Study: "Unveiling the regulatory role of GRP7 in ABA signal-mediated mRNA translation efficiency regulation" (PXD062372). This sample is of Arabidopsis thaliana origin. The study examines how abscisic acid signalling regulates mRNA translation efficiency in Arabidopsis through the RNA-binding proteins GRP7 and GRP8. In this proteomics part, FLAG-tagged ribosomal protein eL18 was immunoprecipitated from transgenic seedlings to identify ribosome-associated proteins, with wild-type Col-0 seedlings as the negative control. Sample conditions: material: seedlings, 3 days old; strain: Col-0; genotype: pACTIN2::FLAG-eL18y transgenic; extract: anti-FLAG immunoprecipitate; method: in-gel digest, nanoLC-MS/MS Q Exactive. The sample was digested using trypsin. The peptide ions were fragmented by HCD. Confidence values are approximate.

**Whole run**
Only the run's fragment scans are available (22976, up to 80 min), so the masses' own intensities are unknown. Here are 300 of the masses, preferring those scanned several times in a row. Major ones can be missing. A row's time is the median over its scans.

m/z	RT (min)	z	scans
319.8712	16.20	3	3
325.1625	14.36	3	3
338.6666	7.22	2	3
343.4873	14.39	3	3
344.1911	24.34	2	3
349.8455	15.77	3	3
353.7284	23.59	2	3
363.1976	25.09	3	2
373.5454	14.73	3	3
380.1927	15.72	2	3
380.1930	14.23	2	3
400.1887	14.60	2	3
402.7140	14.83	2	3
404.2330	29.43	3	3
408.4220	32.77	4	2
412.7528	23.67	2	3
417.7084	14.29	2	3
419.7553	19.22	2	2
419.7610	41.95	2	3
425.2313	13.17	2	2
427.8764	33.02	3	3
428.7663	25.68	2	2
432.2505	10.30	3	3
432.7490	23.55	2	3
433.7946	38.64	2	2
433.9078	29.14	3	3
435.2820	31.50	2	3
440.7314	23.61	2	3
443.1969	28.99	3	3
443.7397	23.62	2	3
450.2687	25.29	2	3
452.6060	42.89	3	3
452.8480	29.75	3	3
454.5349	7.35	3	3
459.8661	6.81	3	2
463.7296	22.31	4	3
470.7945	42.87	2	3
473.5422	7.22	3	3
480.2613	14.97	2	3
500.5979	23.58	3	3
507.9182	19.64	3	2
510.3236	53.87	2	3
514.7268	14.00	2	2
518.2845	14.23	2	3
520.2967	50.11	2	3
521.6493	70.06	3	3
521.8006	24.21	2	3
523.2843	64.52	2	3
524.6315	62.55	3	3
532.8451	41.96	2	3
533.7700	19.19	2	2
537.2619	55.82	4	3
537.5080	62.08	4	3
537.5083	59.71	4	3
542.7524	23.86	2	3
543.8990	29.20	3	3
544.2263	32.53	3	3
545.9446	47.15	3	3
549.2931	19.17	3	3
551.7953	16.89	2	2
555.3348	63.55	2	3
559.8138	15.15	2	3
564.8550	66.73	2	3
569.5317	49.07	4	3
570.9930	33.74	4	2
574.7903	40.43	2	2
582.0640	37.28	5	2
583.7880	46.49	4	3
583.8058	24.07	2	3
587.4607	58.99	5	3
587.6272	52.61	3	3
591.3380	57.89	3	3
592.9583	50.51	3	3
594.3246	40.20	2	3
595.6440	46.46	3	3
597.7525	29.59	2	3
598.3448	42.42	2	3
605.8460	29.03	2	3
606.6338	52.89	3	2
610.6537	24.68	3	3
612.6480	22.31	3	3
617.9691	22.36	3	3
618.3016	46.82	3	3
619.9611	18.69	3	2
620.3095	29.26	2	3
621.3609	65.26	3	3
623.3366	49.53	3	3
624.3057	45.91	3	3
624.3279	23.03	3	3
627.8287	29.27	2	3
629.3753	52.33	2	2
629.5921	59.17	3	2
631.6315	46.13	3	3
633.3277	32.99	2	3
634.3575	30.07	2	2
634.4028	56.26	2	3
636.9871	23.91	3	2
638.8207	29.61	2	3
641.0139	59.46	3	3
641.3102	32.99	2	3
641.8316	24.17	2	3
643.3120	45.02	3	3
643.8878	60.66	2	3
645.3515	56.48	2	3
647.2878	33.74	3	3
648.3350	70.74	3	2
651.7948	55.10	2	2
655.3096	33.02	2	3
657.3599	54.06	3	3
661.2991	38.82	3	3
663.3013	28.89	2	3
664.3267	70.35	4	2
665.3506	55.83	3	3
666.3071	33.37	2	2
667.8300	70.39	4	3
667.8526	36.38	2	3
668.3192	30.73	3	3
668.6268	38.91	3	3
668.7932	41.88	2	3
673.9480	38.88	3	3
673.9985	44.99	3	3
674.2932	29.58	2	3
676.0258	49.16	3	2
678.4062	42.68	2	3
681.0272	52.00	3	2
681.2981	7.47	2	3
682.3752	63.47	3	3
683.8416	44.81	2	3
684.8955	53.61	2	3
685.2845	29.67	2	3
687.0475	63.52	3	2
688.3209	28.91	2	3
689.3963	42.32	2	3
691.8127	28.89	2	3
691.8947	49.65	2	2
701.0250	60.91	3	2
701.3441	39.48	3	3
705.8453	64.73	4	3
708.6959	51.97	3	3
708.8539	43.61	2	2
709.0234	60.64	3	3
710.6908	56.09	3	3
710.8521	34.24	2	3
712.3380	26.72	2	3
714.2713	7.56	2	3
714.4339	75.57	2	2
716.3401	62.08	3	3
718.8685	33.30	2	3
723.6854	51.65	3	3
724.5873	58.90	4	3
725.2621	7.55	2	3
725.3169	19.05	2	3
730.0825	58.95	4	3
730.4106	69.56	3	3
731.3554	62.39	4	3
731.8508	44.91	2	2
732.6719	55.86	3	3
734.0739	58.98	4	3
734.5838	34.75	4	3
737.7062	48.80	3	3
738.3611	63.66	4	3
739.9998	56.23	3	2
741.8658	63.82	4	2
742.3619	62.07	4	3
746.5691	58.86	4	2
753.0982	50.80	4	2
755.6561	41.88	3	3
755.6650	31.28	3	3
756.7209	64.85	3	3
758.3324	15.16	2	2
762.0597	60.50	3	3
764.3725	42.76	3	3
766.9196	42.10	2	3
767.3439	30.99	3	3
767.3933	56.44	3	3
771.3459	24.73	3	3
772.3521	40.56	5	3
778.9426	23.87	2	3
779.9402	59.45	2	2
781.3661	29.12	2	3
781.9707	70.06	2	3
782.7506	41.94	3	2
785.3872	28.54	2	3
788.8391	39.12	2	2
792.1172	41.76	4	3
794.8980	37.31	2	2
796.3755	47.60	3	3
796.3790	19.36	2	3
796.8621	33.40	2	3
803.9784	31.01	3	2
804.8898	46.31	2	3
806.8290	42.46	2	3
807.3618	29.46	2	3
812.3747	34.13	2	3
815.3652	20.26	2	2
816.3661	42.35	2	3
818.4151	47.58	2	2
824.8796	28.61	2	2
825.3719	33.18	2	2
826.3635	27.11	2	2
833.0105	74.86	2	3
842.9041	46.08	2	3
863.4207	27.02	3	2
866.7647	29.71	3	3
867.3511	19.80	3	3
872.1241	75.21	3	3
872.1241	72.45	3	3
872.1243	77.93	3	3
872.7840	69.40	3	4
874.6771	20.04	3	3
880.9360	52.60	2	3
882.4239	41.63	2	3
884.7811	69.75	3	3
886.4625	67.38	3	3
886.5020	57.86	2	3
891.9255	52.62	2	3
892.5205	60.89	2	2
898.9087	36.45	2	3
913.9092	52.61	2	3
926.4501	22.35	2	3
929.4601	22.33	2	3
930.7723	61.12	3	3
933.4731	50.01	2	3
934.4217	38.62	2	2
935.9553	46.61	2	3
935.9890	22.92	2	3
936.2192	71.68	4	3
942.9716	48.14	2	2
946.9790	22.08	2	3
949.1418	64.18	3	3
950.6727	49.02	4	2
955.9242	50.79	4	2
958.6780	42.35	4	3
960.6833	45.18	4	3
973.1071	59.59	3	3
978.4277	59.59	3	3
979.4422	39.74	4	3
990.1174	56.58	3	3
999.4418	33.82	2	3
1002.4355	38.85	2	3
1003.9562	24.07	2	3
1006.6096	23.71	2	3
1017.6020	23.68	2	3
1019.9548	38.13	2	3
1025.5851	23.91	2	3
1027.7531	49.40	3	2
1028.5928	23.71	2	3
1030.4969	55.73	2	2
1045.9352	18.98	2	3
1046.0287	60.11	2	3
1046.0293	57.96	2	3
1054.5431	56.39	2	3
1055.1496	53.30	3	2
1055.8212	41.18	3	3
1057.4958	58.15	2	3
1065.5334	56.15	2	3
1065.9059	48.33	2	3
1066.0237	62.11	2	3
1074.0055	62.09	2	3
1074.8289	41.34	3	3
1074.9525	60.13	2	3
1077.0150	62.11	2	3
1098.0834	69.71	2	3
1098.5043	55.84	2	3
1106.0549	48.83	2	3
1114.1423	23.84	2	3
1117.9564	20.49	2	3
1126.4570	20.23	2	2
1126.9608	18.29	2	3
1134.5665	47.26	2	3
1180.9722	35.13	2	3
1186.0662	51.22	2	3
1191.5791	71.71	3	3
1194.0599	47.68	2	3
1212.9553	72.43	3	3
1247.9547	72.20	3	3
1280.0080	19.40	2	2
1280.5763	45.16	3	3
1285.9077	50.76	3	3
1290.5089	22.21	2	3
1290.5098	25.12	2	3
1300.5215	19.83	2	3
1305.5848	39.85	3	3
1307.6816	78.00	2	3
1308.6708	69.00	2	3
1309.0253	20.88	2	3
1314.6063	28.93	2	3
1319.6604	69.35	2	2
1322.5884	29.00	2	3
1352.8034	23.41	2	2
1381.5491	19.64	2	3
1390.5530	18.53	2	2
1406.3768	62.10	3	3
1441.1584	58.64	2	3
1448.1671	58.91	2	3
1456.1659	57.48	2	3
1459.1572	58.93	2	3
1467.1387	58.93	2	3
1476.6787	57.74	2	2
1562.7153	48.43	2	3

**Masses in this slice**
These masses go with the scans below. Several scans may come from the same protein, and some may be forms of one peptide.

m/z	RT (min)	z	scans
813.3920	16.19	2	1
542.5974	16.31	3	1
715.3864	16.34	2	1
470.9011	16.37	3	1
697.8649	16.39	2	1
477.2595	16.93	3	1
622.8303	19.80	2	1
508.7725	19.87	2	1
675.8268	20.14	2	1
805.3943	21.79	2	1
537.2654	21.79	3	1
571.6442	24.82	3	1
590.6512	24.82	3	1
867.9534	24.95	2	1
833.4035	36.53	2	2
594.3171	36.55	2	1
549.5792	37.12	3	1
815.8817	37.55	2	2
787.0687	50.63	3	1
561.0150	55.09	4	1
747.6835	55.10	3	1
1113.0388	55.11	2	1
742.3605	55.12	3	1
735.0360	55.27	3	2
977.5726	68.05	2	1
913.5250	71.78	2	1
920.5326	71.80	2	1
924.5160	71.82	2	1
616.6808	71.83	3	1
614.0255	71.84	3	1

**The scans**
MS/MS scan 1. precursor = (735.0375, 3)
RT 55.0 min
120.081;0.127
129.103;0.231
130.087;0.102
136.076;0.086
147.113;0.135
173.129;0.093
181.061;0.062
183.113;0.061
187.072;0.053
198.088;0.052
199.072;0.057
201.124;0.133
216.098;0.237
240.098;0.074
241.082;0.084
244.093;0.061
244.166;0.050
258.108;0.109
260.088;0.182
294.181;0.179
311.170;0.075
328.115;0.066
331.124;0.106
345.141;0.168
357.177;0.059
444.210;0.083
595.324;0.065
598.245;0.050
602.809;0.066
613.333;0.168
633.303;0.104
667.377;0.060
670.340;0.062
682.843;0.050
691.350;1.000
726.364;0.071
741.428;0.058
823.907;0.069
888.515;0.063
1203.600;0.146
First choice: ISQEVSGDALGEEFKGYVFK
ID confidence: possible, 45%
Other possibilities: LSQEVSGDALGEEFKGYVFK (possible, 45%)
Leucine and isoleucine cannot be told apart here.
Ions assigned (first sequence):
  129.103 y1-H2O
  260.088 int SGD
  294.181 y2
  345.141 int SQE
  613.333 y5
  1203.600 y10
  147.113 y1
  201.124 b2
  120.081 Imm-F
  331.124 int SGDA
  130.087 y1-NH3
  173.129 a2
  136.076 Imm-Y
  444.210 int SQEV
  311.170 b3-H2O
  823.907 y15^2+
  244.093 int GDA
  183.113 b2-H2O
  357.177 int QEV
  741.428 y6

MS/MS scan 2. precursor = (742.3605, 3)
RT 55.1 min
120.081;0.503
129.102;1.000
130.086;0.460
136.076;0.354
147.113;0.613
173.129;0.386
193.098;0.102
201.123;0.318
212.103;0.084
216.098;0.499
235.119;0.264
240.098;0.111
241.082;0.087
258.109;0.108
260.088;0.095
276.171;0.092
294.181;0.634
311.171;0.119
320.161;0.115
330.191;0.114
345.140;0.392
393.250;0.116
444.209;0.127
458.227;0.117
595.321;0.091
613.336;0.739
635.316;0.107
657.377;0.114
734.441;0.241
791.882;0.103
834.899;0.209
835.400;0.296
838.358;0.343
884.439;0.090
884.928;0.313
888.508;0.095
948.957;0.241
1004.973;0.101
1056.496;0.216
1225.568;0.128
First choice: ISQEVSGDALGEEFKGYVFK and a sodium ion in place of a proton (+21.982 Da), position not fixed by the fragments
ID confidence: possible, 45%
Other possibilities: LSQEVSGDALGEEFKGYVFK with a sodium ion in place of a proton (+21.982 Da); the site is not settled (possible, 45%)
Leucine and isoleucine cannot be told apart here.
Ions assigned (first sequence):
  129.102 y1-H2O
  613.336 y5
  294.181 y2
  147.113 y1
  120.081 Imm-F
  216.098 int SQ
  130.086 y1-NH3
  345.140 int SQE
  173.129 a2
  136.076 Imm-Y
  201.123 b2
  835.400 b16^2+
  948.957 y17^2+
  1056.496 y19^2+
  834.899 y15^2+
  1225.568 y10
  444.209 int SQEV
  311.171 b3-H2O
  458.227 b4
  393.250 y3
  320.161 int GYV
  240.098 int QE-H2O
  258.109 int QE
  260.088 int SGD
  888.508 y7
  276.171 y2-H2O
  884.439 y16^2+

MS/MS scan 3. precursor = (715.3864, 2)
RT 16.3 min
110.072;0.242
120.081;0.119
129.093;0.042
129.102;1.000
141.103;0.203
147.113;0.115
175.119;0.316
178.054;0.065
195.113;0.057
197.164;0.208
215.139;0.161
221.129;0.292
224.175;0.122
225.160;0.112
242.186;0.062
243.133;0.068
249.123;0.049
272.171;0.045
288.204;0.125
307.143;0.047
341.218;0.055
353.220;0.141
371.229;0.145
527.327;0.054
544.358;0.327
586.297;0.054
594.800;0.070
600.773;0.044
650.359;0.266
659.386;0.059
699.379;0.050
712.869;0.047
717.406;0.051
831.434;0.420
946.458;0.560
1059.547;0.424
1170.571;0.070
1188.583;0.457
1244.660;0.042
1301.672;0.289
First choice: KLEIDD[Carbamidomethyl]DQKLR
ID confidence: possible, 60%
Other possibilities: KLEIDDD[Carbamidomethyl]QKLR (unlikely, 15%)
Positional isomers that this scan does not fully resolve.
Ions assigned (first sequence):
  946.458 y7
  1188.583 y9
  1059.547 y8
  831.434 y6
  544.358 y4
  175.119 y1
  1301.672 y10
  215.139 int LE-CO
  371.229 b3
  353.220 b3-H2O
  288.204 y2
  224.175 b2-H2O
  225.160 b2-NH3
  1170.571 y9-H2O
  594.800 y9^2+
  243.133 int LE
  242.186 b2
  659.386 y5
  527.327 y4-NH3

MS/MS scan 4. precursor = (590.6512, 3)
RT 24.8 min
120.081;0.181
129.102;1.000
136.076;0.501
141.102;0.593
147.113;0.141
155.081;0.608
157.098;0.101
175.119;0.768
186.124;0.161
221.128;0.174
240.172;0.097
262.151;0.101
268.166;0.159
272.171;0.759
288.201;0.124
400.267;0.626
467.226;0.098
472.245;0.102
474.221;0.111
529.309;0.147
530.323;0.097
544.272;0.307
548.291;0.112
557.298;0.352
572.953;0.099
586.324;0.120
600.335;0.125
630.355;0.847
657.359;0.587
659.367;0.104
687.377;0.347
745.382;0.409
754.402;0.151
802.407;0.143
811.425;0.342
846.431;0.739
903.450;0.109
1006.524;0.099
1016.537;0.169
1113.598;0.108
First choice: KGVSD[Carbamidomethyl]LPGLTDTEKPR
ID confidence: likely, 70%
Ions assigned:
  129.102 int GV-CO
  630.355 y5
  175.119 y1
  272.171 y2
  846.431 y7
  400.267 y3
  155.081 int PG
  657.359 b6
  745.382 y6
  557.298 y10^2+
  811.425 b8
  544.272 b5
  1016.537 y9
  186.124 b2
  268.166 b3-NH3
  754.402 b7
  529.309 y4
  548.291 y10-H2O^2+
  474.221 int DTEK
  1113.598 y10
  157.098 int GV

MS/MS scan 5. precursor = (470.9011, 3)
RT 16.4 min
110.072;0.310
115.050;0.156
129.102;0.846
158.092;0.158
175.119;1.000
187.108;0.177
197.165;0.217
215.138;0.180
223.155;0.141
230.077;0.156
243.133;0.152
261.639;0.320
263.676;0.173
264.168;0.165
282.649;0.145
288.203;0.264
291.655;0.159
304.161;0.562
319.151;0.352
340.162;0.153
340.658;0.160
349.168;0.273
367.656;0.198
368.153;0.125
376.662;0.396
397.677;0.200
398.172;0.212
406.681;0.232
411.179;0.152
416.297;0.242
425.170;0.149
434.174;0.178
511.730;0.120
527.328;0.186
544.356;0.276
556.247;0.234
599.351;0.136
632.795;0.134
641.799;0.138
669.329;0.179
First choice: KLEIDDDQKLR plus a calcium ion in place of two protons (+37.947 Da), site not determined
ID confidence: probable, 90%
Ions assigned:
  175.119 y1
  376.662 b6^2+
  544.356 y4
  288.203 y2
  416.297 y3
  406.681 y6^2+
  398.172 y6-NH3^2+
  397.677 y6-H2O^2+
  367.656 b6-H2O^2+
  527.328 y4-NH3
  215.138 int LE-CO
  434.174 b7^2+
  264.168 y4-NH3^2+
  158.092 y1-NH3
  243.133 int LE
  425.170 b7-H2O^2+
  641.799 y10^2+
  632.795 y10-H2O^2+
  511.730 y8-H2O^2+

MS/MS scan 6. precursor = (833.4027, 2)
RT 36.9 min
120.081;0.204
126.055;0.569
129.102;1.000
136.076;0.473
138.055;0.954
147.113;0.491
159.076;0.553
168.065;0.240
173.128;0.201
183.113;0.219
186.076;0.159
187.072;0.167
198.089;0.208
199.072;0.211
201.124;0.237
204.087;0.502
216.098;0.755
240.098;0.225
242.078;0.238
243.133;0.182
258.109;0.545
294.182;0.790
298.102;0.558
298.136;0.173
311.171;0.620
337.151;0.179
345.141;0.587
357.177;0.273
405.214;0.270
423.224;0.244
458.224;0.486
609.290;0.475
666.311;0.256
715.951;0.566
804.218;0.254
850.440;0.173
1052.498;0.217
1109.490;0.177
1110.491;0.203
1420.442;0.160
First choice: ISQEVSGDALGE[Carbamidomethyl]EFK
ID confidence: unlikely, 35%
Other possibilities: LSQEVSGDALGE[Carbamidomethyl]EFK (unlikely, 35%)
Leucine and isoleucine cannot be told apart here.
Ions assigned (first sequence):
  129.102 y1-H2O
  294.182 y2
  311.171 b3-H2O
  345.141 int SQE
  147.113 y1
  458.224 b4
  609.290 y4
  357.177 int QEV
  405.214 y3-H2O
  666.311 y5
  423.224 y3
  201.124 b2
  183.113 b2-H2O
  120.081 Imm-F
  173.128 a2
  850.440 y7

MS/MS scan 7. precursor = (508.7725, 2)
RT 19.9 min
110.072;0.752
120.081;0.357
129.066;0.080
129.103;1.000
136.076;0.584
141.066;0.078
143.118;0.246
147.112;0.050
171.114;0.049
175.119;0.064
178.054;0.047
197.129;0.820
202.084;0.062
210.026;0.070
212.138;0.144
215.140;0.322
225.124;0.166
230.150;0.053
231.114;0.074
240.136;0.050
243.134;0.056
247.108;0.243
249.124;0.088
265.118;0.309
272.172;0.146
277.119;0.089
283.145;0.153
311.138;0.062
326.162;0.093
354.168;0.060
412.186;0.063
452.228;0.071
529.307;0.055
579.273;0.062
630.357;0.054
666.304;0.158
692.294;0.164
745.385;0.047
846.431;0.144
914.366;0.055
First choice: GLTDTEKPR
ID confidence: likely, 80%
Ions assigned:
  143.118 a2
  272.172 y2
  846.431 y7
  175.119 y1
  529.307 y4
  630.357 y5
  171.114 b2
  745.385 b7

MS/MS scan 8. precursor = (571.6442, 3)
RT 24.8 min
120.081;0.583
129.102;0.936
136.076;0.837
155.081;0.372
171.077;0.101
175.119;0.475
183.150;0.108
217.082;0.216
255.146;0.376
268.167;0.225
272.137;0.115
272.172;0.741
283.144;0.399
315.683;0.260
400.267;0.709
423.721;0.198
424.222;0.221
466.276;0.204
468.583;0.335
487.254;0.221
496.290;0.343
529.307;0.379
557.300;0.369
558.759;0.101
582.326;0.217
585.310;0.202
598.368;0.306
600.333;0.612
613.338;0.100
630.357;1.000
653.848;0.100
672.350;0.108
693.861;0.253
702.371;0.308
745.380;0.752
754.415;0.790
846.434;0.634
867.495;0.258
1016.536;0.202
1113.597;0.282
First choice: KGVSDLPGLTDTEKPR
ID confidence: confident, 99%
Ions assigned:
  630.357 y5
  754.415 b8
  745.380 y6
  272.172 y2
  400.267 y3
  846.434 y7
  600.333 b6
  175.119 y1
  529.307 y4
  255.146 y2-NH3
  155.081 int PG
  557.300 y10^2+
  1113.597 y10
  315.683 y5^2+
  867.495 b9
  268.167 b3-NH3
  487.254 b5
  582.326 b6-H2O
  217.082 int TD
  1016.536 y9
  423.721 y7^2+
  613.338 y5-NH3

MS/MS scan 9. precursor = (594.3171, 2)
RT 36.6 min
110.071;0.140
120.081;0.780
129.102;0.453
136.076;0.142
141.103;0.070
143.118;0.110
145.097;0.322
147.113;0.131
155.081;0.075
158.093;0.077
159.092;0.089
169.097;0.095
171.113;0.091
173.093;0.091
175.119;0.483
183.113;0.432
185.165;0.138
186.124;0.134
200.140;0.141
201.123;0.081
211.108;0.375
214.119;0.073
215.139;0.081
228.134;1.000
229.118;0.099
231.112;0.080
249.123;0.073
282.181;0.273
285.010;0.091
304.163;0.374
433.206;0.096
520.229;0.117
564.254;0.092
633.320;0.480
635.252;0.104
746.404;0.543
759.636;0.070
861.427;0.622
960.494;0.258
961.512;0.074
First choice: LNVDLTVEER
ID confidence: confident, 99%
Ions assigned:
  228.134 b2
  861.427 y7
  746.404 y6
  175.119 y1
  633.320 y5
  183.113 int TV-H2O
  211.108 b2-NH3
  304.163 y2
  960.494 y8
  200.140 a2
  186.124 int NV-CO
  229.118 int DL
  433.206 y3
  201.123 int TV
  215.139 int LT
  158.093 y1-NH3
  214.119 int NV

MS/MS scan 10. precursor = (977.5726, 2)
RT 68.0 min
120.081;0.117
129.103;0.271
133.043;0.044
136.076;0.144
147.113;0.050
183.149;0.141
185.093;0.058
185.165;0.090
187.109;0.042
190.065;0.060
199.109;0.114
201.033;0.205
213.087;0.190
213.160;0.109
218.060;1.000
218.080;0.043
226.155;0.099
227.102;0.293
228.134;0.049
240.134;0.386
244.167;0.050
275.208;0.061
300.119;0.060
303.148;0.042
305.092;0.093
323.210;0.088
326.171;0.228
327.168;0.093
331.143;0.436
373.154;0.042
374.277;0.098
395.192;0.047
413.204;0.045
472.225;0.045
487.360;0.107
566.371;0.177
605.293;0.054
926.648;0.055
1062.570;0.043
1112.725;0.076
First choice: GC[Carbamidomethyl]IVSPDLSVLNLVIVKK
ID confidence: probable, 90%
Ions assigned:
  218.060 b2
  331.143 b3
  129.103 y1-H2O
  326.171 int PDL
  487.360 y4
  374.277 y3
  275.208 y2
  190.065 a2
  300.119 int SPD
  926.648 y8
  147.113 y1
  413.204 int SPDL
  133.043 Imm-C(cam)
  303.148 a3

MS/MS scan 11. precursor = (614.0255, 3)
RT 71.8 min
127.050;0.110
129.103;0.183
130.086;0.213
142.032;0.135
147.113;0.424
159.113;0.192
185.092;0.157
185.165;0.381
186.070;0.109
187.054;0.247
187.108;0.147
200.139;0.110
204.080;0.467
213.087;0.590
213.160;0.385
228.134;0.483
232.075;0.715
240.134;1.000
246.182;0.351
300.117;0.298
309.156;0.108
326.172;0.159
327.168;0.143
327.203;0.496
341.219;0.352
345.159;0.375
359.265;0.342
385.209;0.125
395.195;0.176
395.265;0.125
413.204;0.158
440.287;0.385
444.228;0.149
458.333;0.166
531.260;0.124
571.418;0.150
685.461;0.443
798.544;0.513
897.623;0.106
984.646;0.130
First choice: GC[Propionamide]IVSPDLSVLNLVIVK
ID confidence: likely, 75%
Ions assigned:
  232.075 b2
  213.087 int PD
  798.544 y7
  327.203 int VLN
  228.134 int LN
  204.080 a2
  685.461 y6
  147.113 y1
  213.160 int IV
  440.287 int VLNL
  185.165 int IV-CO
  345.159 b3
  341.219 int LNL
  246.182 y2
  359.265 y3
  300.117 int SPD
  130.086 y1-NH3
  159.113 int VS-CO
  129.103 y1-H2O
  458.333 y4
  326.172 int PDL
  413.204 int SPDL
  185.092 int SP
  571.418 y5
  444.228 b4
  187.108 int VS
  984.646 y9
  531.260 b5
  200.139 int LN-CO

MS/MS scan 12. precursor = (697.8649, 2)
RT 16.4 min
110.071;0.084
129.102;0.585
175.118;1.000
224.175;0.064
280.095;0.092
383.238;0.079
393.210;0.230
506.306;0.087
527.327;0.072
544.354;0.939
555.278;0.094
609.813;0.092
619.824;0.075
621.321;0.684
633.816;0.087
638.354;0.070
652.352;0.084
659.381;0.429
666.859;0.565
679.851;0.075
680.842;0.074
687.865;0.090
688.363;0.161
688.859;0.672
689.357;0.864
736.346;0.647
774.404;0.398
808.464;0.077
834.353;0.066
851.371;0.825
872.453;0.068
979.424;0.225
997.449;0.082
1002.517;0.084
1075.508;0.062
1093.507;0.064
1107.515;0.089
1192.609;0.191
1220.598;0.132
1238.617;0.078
Against scan 5, the neutral mass is about 15.97 Da lighter. Shared peaks include that scan's y1 and y4. Moved by the same mass, divided by the ion's charge: that scan's y10^2+ to 633.816.
First choice: KLEIDDDQKLR and a sodium ion in place of a proton (+21.982 Da), position not fixed by the fragments
ID confidence: probable, 90%
Ions assigned:
  175.118 y1
  544.354 y4
  689.357 prec-H2O^2+ isotope
  851.371 b7
  621.321 b5
  688.859 prec-H2O^2+
  736.346 b6
  659.381 y5
  774.404 y6
  393.210 b3
  979.424 b8
  1192.609 a10
  1220.598 b10
  1107.515 b9
  633.816 y10^2+
  1002.517 y8
  527.327 y4-NH3
  834.353 b7-NH3
  224.175 b2-H2O

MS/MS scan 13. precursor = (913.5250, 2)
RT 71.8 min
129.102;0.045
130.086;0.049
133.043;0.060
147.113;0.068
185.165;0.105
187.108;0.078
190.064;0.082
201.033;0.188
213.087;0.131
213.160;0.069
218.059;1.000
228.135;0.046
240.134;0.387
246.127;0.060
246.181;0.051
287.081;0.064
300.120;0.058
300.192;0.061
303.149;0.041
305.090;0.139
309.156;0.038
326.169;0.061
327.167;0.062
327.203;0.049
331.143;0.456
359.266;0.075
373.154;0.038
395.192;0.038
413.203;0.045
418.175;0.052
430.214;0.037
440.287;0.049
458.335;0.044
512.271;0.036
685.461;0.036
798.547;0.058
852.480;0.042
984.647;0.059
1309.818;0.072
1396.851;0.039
Against scan 10, the neutral mass is about 128.10 Da lighter. The peaks in common include that scan's b2, b3 and y1. Shifted by that mass: that scan's y3 to 246.181 (y2 here), y4 to 359.266 (y3 here), y8 to 798.547 (y7 here).
First choice: GC[Carbamidomethyl]IVSPDLSVLNLVIVK
ID confidence: confident, 99%
Ions assigned:
  218.059 b2
  331.143 b3
  213.087 int PD
  185.165 int IV-CO
  190.064 a2
  187.108 int VS
  359.266 y3
  1309.818 y12
  213.160 int IV
  147.113 y1
  300.192 int IVS
  326.169 int PDL
  133.043 Imm-C(cam)
  984.647 y9
  798.547 y7
  300.120 int SPD
  246.181 y2
  327.203 int VLN
  130.086 y1-NH3
  440.287 int VLNL
  228.135 int LN
  413.203 int SPDL
  129.102 y1-H2O
  458.335 y4
  303.149 a3
  1396.851 y13
  430.214 b4
  512.271 int PDLSV
  685.461 y6

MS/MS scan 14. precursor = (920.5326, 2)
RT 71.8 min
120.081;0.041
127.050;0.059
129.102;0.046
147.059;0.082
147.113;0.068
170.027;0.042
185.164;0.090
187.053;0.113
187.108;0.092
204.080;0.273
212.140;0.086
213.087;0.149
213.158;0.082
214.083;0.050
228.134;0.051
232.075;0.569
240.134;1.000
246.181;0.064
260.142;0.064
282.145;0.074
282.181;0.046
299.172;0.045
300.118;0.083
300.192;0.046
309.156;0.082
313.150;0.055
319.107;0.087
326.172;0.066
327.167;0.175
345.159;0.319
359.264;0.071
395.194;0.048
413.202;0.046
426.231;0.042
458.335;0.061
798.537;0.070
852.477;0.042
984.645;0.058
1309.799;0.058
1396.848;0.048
Against scan 13, the neutral mass is about 14.02 Da heavier. The peaks in common include that scan's y1, y2, y3, y4, y7, y9, y12 and y13. Moved by the same mass: that scan's b2 to 232.075, b3 to 345.159.
First choice: GC[Propionamide]IVSPDLSVLNLVIVK
ID confidence: likely, 75%
Ions assigned:
  232.075 b2
  345.159 b3
  204.080 a2
  300.118 int SPD
  359.264 y3
  798.537 y7
  147.113 y1
  326.172 int PDL
  246.181 y2
  458.335 y4
  1309.799 y12
  984.645 y9
  1396.848 y13
  129.102 y1-H2O
  300.192 int IVS
  282.181 int IVS-H2O
  413.202 int SPDL

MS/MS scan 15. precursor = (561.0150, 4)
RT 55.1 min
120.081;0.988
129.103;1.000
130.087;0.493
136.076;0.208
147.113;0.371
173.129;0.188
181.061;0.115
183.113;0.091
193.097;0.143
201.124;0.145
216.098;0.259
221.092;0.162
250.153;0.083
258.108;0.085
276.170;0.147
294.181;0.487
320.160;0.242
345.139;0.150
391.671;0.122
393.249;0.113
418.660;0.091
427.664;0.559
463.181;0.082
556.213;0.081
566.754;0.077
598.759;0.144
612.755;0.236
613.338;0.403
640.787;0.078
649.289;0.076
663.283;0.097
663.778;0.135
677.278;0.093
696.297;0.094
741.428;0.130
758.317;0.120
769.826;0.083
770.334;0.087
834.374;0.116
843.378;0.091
First choice: ISQEVSGDALGEEFKGYVFK with a calcium ion in place of two protons (+37.947 Da); the site is not settled
ID confidence: unlikely, 20%
Other possibilities: LSQEVSGDALGEEFKGYVFK with a calcium ion in place of two protons (+37.947 Da) (unlocalised) (unlikely, 20%)
Leucine and isoleucine cannot be told apart here.
Ions assigned (first sequence):
  129.103 y1-H2O
  120.081 Imm-F
  130.087 y1-NH3
  294.181 y2
  613.338 y5
  147.113 y1
  216.098 int SQ
  320.160 int GYV
  136.076 Imm-Y
  173.129 a2
  221.092 int GY
  345.139 int SQE
  276.170 y2-H2O
  201.124 b2
  193.097 int GY-CO
  741.428 y6
  834.374 b16-H2O^2+
  393.249 y3
  843.378 b16^2+
  183.113 b2-H2O
  258.108 int QE
  463.181 int GEEF

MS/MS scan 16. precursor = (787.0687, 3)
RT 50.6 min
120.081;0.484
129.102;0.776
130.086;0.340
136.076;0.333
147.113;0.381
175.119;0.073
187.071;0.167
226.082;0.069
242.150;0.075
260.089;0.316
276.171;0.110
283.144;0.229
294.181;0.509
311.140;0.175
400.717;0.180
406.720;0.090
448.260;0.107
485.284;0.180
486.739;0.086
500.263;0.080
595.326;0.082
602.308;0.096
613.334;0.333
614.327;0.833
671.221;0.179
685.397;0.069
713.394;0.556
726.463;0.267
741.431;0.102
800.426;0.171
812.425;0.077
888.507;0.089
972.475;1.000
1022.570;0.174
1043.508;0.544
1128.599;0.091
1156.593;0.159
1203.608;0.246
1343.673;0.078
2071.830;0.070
First choice: RISQEVSGDALGEEFKGYVFK
ID confidence: possible, 50%
Other possibilities: RLSQEVSGDALGEEFKGYVFK (possible, 50%)
Leucine and isoleucine cannot be told apart here.
Ions assigned (first sequence):
  972.475 b9
  614.327 b5
  129.102 y1-H2O
  713.394 b6
  1043.508 b10
  294.181 y2
  120.081 Imm-F
  147.113 y1
  130.086 y1-NH3
  613.334 y5
  136.076 Imm-Y
  260.089 int SGD
  1203.608 y10
  400.717 b7^2+
  485.284 b4
  800.426 b7
  187.071 int DA
  1156.593 b11
  276.171 y2-H2O
  741.431 y6
  602.308 y10^2+
  1128.599 a11
  888.507 y7
  486.739 b9^2+
  500.263 y8-H2O^2+
  242.150 int ALG
  685.397 a6

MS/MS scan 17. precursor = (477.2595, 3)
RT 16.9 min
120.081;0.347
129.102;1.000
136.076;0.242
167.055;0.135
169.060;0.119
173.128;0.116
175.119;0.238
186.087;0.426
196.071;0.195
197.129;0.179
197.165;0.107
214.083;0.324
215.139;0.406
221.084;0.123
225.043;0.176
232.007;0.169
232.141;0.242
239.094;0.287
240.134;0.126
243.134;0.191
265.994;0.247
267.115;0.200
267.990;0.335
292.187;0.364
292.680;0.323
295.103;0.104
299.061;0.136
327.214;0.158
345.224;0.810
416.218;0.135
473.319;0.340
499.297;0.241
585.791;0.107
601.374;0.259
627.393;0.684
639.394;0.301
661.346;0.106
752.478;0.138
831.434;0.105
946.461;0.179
First choice: KLEIDDDQK[Carbamidomethyl]LR
ID confidence: unlikely, 30%
Ions assigned:
  473.319 y3
  292.680 y4-NH3^2+
  601.374 y4
  175.119 y1
  946.461 y7
  416.218 y6^2+
  585.791 y9-H2O^2+
  831.434 y6

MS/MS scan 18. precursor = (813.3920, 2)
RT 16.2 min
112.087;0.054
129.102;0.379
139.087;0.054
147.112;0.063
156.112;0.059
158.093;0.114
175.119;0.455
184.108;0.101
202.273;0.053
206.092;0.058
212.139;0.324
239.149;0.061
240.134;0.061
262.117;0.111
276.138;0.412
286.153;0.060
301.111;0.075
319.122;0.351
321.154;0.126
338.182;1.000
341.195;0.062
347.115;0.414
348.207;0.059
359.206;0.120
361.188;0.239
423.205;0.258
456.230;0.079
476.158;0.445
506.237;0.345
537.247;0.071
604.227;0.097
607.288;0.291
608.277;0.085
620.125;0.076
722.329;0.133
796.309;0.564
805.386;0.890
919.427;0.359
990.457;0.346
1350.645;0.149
First choice: M[Oxidation]KFNVANPTTGC[Propionamide]QK
ID confidence: likely, 70%
Ions assigned:
  805.386 y7
  276.138 b2
  129.102 y1-H2O
  919.427 y8
  990.457 y9
  506.237 y4
  212.139 b2-CH4SO
  607.288 y5
  423.205 b3
  361.188 int FNV
  1350.645 y12
  359.206 b3-CH4SO
  537.247 b4
  147.112 y1

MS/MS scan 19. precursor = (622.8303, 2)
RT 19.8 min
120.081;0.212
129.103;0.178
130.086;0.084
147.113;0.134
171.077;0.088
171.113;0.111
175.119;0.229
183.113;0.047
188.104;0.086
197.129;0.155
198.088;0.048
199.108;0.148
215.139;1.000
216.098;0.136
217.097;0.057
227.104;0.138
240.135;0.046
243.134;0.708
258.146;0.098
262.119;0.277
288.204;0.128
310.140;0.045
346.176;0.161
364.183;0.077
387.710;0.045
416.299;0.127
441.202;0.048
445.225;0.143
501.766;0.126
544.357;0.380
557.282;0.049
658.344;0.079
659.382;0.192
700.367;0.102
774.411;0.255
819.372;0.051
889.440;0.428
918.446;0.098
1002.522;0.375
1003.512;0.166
Relative to scan 12, the neutral mass is about 150.07 Da lighter. The peaks in common include that scan's y1, y4, y5, y6 and y8. Moved by the same mass: that scan's b3 to 243.134 (b2 here).
First choice: LEIDDDQKLR
ID confidence: confident, 99%
Ions assigned:
  215.139 a2
  243.134 b2
  889.440 y7
  544.357 y4
  1002.522 y8
  774.411 y6
  175.119 y1
  659.382 y5
  445.225 y7^2+
  288.204 y2
  416.299 y3
  501.766 y8^2+
  557.282 y9-H2O^2+
  387.710 y6^2+

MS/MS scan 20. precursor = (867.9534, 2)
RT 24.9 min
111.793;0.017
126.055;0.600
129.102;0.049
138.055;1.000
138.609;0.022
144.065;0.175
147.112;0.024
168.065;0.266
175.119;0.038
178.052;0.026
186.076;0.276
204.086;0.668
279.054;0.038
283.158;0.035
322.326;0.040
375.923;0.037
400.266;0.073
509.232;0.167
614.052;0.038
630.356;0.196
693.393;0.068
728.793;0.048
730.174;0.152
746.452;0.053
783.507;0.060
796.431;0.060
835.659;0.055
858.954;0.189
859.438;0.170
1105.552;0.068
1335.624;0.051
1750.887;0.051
First choice: KGVSDLPGLTDTEKPR and a sodium ion in place of a proton (+21.982 Da), position not fixed by the fragments
ID confidence: possible, 40%
Ions assigned:
  630.356 y5
  858.954 prec-H2O^2+
  859.438 prec-NH3^2+
  509.232 b5
  400.266 y3
  1105.552 b11
  175.119 y1

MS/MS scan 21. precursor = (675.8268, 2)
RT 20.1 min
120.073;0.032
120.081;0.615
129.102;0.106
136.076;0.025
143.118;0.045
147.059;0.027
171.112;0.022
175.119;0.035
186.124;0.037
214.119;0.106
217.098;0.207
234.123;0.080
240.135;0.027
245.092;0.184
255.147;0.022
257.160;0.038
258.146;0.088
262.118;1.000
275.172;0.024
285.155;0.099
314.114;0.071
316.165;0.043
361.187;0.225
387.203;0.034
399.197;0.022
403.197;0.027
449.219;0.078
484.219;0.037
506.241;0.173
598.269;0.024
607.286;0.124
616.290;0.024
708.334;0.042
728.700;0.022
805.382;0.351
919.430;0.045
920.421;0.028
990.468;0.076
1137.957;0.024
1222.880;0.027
First choice: FNVANPTTGC[Propionamide]QK
ID confidence: probable, 90%
Ions assigned:
  262.118 b2
  120.081 Imm-F
  805.382 y7
  361.187 b3
  245.092 b2-NH3
  506.241 y4
  607.286 y5
  129.102 y1-H2O
  214.119 int NV
  285.155 int NVA
  258.146 y2-NH3
  234.123 a2
  449.219 y3
  990.468 y9
  143.118 int VA-CO
  919.430 y8
  708.334 y6
  257.160 y2-H2O
  186.124 int NV-CO
  403.197 y7^2+
  275.172 y2
  399.197 int NVAN
  171.112 int VA

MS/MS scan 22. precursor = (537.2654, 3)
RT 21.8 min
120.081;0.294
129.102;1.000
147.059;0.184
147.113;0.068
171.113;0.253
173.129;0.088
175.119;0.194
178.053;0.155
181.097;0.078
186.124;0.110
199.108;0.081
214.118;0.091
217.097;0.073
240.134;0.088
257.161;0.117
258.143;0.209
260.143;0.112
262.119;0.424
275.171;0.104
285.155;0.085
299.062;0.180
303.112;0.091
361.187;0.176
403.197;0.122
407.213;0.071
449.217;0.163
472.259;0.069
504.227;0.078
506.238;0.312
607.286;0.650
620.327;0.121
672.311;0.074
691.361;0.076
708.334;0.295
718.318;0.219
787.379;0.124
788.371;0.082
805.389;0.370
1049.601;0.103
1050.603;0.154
Against scan 21, the neutral mass is about 259.14 Da heavier. The peaks in common include scan 21's y2, y3, y4, y5 and y6. Moved by the same mass: that scan's b3 to 620.327 (b5 here).
First choice: MKFNVANPTTGC[Propionamide]QK
ID confidence: probable, 90%
Ions assigned:
  129.102 y1-H2O
  607.286 y5
  262.119 int FN
  805.389 prec^2+
  506.238 y4
  708.334 y6
  120.081 Imm-F
  171.113 int VA
  258.143 y2-NH3
  361.187 int FNV
  449.217 y3
  620.327 b5
  257.161 y2-H2O
  260.143 b2
  186.124 int NV-CO
  275.171 y2
  303.112 int C[Propionamide]Q
  214.118 int NV
  285.155 int NVA
  788.371 b7-NH3
  199.108 int PT
  181.097 int PT-H2O
  504.227 b4-NH3
  691.361 b6
  407.213 b3
  147.113 y1

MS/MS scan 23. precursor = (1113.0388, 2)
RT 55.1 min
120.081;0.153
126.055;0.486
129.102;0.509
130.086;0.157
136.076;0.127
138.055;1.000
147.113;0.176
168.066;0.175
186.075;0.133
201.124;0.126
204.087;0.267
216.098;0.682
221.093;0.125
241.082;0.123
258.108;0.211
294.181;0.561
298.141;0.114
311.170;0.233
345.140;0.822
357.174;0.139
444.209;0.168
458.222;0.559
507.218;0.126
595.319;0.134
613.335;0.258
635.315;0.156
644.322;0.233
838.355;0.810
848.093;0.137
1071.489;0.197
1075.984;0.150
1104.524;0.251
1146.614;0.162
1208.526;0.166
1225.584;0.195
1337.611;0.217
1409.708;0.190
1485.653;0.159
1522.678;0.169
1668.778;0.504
First choice: ISQEVSGDALGEEFKGYVFK and a sodium ion in place of a proton (+21.982 Da), position not fixed by the fragments
ID confidence: possible, 45%
Other possibilities: LSQEVSGDALGEEFKGYVFK + a sodium ion in place of a proton (+21.982 Da) (site open) (possible, 45%)
Leucine and isoleucine cannot be told apart here.
Ions assigned (first sequence):
  345.140 int SQE
  294.181 y2
  458.222 b4
  129.102 y1-H2O
  1668.778 y15
  613.335 y5
  1104.524 prec-NH3^2+
  311.170 b3-H2O
  644.322 b6
  1225.584 y10
  1409.708 y12
  147.113 y1
  444.209 int SQEV
  1208.526 b12
  130.086 y1-NH3
  120.081 Imm-F
  357.174 int QEV
  136.076 Imm-Y
  201.124 b2

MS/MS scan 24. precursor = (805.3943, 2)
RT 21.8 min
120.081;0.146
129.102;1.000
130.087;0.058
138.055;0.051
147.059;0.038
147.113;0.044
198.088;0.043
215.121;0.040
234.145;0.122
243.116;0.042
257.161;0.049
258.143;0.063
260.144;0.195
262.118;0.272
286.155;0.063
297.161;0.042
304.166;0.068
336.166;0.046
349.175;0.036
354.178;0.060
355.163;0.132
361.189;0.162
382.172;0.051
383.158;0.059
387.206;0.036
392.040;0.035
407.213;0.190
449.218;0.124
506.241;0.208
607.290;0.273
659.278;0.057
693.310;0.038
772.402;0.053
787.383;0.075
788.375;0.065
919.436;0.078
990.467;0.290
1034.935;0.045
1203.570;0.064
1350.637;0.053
Same neutral mass as scan 22, at another charge and at about the same time. Recurring here: scan 22's b2, b3, y1, y3, y4 and y5.
First choice: MKFNVANPTTGC[Propionamide]QK
ID confidence: likely, 75%
Ions assigned:
  129.102 y1-H2O
  990.467 y9
  607.290 y5
  262.118 int FN
  506.241 y4
  260.144 b2
  407.213 b3
  361.189 int FNV
  120.081 Imm-F
  449.218 y3
  919.436 y8
  787.383 b7-H2O
  788.375 b7-NH3
  1203.570 y11
  258.143 y2-NH3
  130.087 y1-NH3
  1350.637 y12
  257.161 y2-H2O
  147.113 y1
  243.116 b2-NH3

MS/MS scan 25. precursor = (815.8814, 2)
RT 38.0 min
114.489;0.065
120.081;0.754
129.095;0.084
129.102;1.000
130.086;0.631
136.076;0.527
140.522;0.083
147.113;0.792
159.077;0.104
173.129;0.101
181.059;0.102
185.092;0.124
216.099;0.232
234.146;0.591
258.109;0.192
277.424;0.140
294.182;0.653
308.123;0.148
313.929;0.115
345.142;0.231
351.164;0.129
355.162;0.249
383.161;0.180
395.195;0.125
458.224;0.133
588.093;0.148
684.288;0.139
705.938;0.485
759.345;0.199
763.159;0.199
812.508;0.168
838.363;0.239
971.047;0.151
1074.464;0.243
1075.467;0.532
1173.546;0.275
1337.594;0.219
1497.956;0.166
First choice: ISQEVSGDALGEEFK and a sodium ion in place of a proton (+21.982 Da), position not fixed by the fragments
ID confidence: unlikely, 20%
Other possibilities: LSQEVSGDALGEEFK plus a sodium ion in place of a proton (+21.982 Da), site not determined (unlikely, 20%)
Leucine and isoleucine cannot be told apart here.
Ions assigned (first sequence):
  129.102 y1-H2O
  147.113 y1
  120.081 Imm-F
  294.182 y2
  130.086 y1-NH3
  1173.546 y11
  1074.464 y10
  838.363 b8
  345.142 int SQE
  1337.594 b13
  759.345 y14^2+
  458.224 b4
  173.129 a2

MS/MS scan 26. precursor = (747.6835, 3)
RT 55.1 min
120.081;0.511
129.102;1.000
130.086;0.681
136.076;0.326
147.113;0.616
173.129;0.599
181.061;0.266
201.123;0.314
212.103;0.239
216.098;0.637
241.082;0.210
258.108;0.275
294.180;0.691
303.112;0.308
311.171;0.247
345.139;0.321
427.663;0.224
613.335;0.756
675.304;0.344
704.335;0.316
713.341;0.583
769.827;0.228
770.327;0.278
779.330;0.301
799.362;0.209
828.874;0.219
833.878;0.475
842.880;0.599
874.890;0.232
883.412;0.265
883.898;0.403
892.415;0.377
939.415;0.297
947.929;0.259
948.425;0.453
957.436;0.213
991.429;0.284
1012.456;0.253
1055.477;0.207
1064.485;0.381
First choice: ISQEVSGDALGEEFKGYVFK + a calcium ion in place of two protons (+37.947 Da) (site open)
ID confidence: possible, 45%
Other possibilities: LSQEVSGDALGEEFKGYVFK with a calcium ion in place of two protons (+37.947 Da); the site is not settled (possible, 45%)
Leucine and isoleucine cannot be told apart here.
Ions assigned (first sequence):
  129.102 y1-H2O
  613.335 y5
  294.180 y2
  130.086 y1-NH3
  216.098 int SQ
  147.113 y1
  842.880 y15^2+
  173.129 a2
  713.341 y12^2+
  120.081 Imm-F
  833.878 y15-H2O^2+
  948.425 y17-NH3^2+
  883.898 y16-NH3^2+
  1064.485 y19^2+
  892.415 y16^2+
  136.076 Imm-Y
  345.139 int SQE
  704.335 y12-H2O^2+
  201.123 b2
  258.108 int QE
  883.412 y16-H2O^2+
  947.929 y17-H2O^2+
  1012.456 y18-NH3^2+
  311.171 b3-H2O
  799.362 y14^2+

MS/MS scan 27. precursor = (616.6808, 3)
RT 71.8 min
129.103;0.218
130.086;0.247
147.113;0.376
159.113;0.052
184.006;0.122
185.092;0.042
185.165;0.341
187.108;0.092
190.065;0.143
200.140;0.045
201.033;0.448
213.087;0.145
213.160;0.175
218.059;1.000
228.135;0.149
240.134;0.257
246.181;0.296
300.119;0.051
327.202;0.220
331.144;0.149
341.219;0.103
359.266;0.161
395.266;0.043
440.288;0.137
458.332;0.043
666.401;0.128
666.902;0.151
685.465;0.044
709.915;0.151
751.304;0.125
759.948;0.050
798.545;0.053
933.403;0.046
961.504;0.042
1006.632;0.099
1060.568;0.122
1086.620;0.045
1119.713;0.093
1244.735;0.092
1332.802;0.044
Against scan 13, this peptide measures about 21.99 Da heavier. Shared peaks include scan 13's b2, b3, y1, y2, y3, y4, y6 and y7.
First choice: GC[Carbamidomethyl]IVSPDLSVLNLVIVK with a sodium ion in place of a proton (+21.982 Da); the site is not settled
ID confidence: probable, 90%
Ions assigned:
  218.059 b2
  147.113 y1
  185.165 int IV-CO
  246.181 y2
  130.086 y1-NH3
  327.202 int VLN
  129.103 y1-H2O
  213.160 int IV
  359.266 y3
  666.902 y12^2+ isotope
  709.915 y13^2+
  331.144 b3
  228.135 int LN
  190.065 a2
  440.288 int VLNL
  666.401 y12^2+
  751.304 b7
  341.219 int LNL
  187.108 int VS
  798.545 y7
  159.113 int VS-CO
  933.403 b9-H2O
  200.140 int LN-CO
  685.465 y6
  458.332 y4
  185.092 int SP

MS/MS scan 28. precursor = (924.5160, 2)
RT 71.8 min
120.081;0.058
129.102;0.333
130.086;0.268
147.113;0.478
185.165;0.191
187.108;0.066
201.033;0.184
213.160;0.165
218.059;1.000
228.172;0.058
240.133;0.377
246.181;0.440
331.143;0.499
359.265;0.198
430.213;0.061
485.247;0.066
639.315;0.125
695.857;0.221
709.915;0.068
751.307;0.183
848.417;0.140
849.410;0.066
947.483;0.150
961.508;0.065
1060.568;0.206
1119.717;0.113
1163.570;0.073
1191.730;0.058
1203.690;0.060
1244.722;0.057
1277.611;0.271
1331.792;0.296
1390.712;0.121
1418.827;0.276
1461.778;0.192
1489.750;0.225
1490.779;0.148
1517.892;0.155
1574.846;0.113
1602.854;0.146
The same neutral mass as scan 27, in a different charge state and at about the same time. The peaks in common include that scan's b2, b3, b7, y1, y2, y3 and y13^2+.
First choice: GC[Carbamidomethyl]IVSPDLSVLNLVIVK with a sodium ion in place of a proton (+21.982 Da) (unlocalised)
ID confidence: probable, 90%
Ions assigned:
  218.059 b2
  331.143 b3
  147.113 y1
  246.181 y2
  129.102 y1-H2O
  1331.792 y12
  1418.827 y13
  1277.611 b12
  130.086 y1-NH3
  359.265 y3
  185.165 int IV-CO
  751.307 b7
  213.160 int IV
  1517.892 y14
  1602.854 b15
  1390.712 b13
  1163.570 b11
  709.915 y13^2+
  187.108 int VS
  430.213 b4
  228.172 y2-H2O

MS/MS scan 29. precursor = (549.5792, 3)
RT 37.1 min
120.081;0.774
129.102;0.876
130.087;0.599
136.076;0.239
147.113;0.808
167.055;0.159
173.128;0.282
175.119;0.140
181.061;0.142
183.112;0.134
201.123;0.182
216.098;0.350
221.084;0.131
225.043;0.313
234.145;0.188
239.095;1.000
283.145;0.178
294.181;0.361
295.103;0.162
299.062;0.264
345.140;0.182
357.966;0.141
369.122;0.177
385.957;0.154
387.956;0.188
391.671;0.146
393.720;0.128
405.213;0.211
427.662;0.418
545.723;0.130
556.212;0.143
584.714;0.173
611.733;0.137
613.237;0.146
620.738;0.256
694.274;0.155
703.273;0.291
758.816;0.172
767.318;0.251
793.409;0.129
First choice: ISQEVSGDALGEEFK with a calcium ion in place of two protons (+37.947 Da); the site is not settled
ID confidence: unlikely, 20%
Other possibilities: LSQEVSGDALGEEFK plus a calcium ion in place of two protons (+37.947 Da), site not determined (unlikely, 20%)
Leucine and isoleucine cannot be told apart here.
Ions assigned (first sequence):
  129.102 y1-H2O
  147.113 y1
  120.081 Imm-F
  130.087 y1-NH3
  294.181 y2
  173.128 a2
  767.318 y14^2+
  405.213 y3-H2O
  345.140 int SQE
  201.123 b2
  758.816 y14-NH3^2+
  183.112 b2-H2O
  545.723 y10^2+
  793.409 y7

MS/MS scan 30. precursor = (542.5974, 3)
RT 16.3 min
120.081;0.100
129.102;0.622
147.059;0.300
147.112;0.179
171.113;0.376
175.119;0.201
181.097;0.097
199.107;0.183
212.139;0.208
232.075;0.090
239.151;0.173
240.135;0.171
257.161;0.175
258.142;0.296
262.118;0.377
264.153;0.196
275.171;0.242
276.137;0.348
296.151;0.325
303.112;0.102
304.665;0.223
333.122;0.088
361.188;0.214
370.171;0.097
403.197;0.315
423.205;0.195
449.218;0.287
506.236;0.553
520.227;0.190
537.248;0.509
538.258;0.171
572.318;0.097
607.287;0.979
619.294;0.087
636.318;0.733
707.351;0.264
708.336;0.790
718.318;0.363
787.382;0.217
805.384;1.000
Against scan 22, the neutral mass is about 16.00 Da heavier. Shared peaks include that scan's y1, y2, y3, y4, y5 and y6. Shifted by that mass: that scan's b2 to 276.137, b3 to 423.205, b5 to 636.318, b6 to 707.351.
First choice: M[Oxidation]KFNVANPTTGC[Propionamide]QK
ID confidence: probable, 90%
Ions assigned:
  805.384 y7
  607.287 y5
  708.336 y6
  636.318 b5
  129.102 y1-H2O
  506.236 y4
  537.248 b4
  262.118 int FN
  171.113 int VA
  276.137 b2
  403.197 y7^2+
  258.142 y2-NH3
  449.218 y3
  707.351 b6
  275.171 y2
  787.382 y7-H2O
  361.188 int FNV
  212.139 b2-CH4SO
  423.205 b3
  520.227 b4-NH3
  199.107 int PT
  147.112 y1
  257.161 y2-H2O
  303.112 int C[Propionamide]Q
  120.081 Imm-F
  181.097 int PT-H2O
  572.318 b5-CH4SO
  232.075 int GC[Propionamide]
  333.122 int TGC[Propionamide]
  619.294 b5-NH3

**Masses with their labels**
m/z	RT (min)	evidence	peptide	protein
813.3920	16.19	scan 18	M[Oxidation]KFNVANPTTGC[Propionamide]QK (uncertain)	RPS6B (or a close relative), if the peptide is right
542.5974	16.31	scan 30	M[Oxidation]KFNVANPTTGC[Propionamide]QK	RPS6B (or a close relative)
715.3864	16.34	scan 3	KLEIDD[Carbamidomethyl]DQKLR (uncertain)	RPS6B (or a close relative), if the peptide is right
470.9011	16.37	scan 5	KLEIDDDQKLR with a calcium ion in place of two protons (+37.947 Da) (unlocalised)	RPS6B (or a close relative)
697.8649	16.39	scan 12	KLEIDDDQKLR, carrying a sodium ion in place of a proton (+21.982 Da) at an undetermined site	RPS6B (or a close relative)
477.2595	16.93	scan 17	KLEIDDDQK[Carbamidomethyl]LR (only a guess)	RPS6B (or a close relative), if the peptide is right
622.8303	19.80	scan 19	LEIDDDQKLR	RPS6B (or a close relative)
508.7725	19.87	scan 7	GLTDTEKPR (uncertain)	RPS6B (or a close relative), if the peptide is right
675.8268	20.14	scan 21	FNVANPTTGC[Propionamide]QK	RPS6B (or a close relative)
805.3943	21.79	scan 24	MKFNVANPTTGC[Propionamide]QK (uncertain)	RPS6B (or a close relative), if the peptide is right
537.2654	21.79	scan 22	MKFNVANPTTGC[Propionamide]QK	RPS6B (or a close relative)
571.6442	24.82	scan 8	KGVSDLPGLTDTEKPR	RPS6B
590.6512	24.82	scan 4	KGVSD[Carbamidomethyl]LPGLTDTEKPR (uncertain)	RPS6B, if the peptide is right
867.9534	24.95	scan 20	KGVSDLPGLTDTEKPR plus a sodium ion in place of a proton (+21.982 Da), site not determined (only a guess)	RPS6B, if the peptide is right
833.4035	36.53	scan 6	ISQEVSGDALGE[Carbamidomethyl]EFK (only a guess)	RPS6B (or a close relative), if the peptide is right
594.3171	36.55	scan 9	LNVDLTVEER	phosphoenolpyruvate carboxylase (A0A7G2EJX0)
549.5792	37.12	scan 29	ISQEVSGDALGEEFK with a calcium ion in place of two protons (+37.947 Da); the site is not settled (only a guess)	RPS6B (or a close relative), if the peptide is right
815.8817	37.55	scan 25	ISQEVSGDALGEEFK, carrying a sodium ion in place of a proton (+21.982 Da) at an undetermined site (only a guess)	RPS6B (or a close relative), if the peptide is right
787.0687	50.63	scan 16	RISQEVSGDALGEEFKGYVFK (I or L uncertain)	RPS6B (or a close relative)
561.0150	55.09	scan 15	ISQEVSGDALGEEFKGYVFK with a calcium ion in place of two protons (+37.947 Da); the site is not settled (only a guess)	RPS6B (or a close relative), if the peptide is right
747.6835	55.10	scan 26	ISQEVSGDALGEEFKGYVFK with a calcium ion in place of two protons (+37.947 Da); the site is not settled (I or L uncertain)	RPS6B (or a close relative)
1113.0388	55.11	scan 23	ISQEVSGDALGEEFKGYVFK with a sodium ion in place of a proton (+21.982 Da); the site is not settled (I or L uncertain)	RPS6B (or a close relative)
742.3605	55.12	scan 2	ISQEVSGDALGEEFKGYVFK + a sodium ion in place of a proton (+21.982 Da) (site open) (I or L uncertain)	RPS6B (or a close relative)
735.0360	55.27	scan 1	ISQEVSGDALGEEFKGYVFK (I or L uncertain)	RPS6B (or a close relative)
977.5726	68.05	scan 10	GC[Carbamidomethyl]IVSPDLSVLNLVIVKK	RPS6B (or a close relative)
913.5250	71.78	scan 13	GC[Carbamidomethyl]IVSPDLSVLNLVIVK	RPS6B (or a close relative)
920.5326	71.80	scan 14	GC[Propionamide]IVSPDLSVLNLVIVK (uncertain)	RPS6B (or a close relative), if the peptide is right
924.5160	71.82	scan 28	GC[Carbamidomethyl]IVSPDLSVLNLVIVK with a sodium ion in place of a proton (+21.982 Da) (unlocalised)	RPS6B (or a close relative)
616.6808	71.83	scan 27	GC[Carbamidomethyl]IVSPDLSVLNLVIVK with a sodium ion in place of a proton (+21.982 Da) (unlocalised)	RPS6B (or a close relative)
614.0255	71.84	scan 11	GC[Propionamide]IVSPDLSVLNLVIVK (uncertain)	RPS6B (or a close relative), if the peptide is right

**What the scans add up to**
- Scans 1, 2, 5, 8, 10, 12, 13, 16, 19, 21, 22, 23, 26, 27, 28 and 30: 9 peptides of Small ribosomal subunit protein eS6y (RPS6B, P51430). These scans cover residues 1-25, 31-51 and 101-133 of its 249 residues. 8 of the peptides could also come from a close relative. Scans 3, 4, 6, 7, 11, 14, 15, 17, 18, 20, 24, 25 and 29 may belong here too.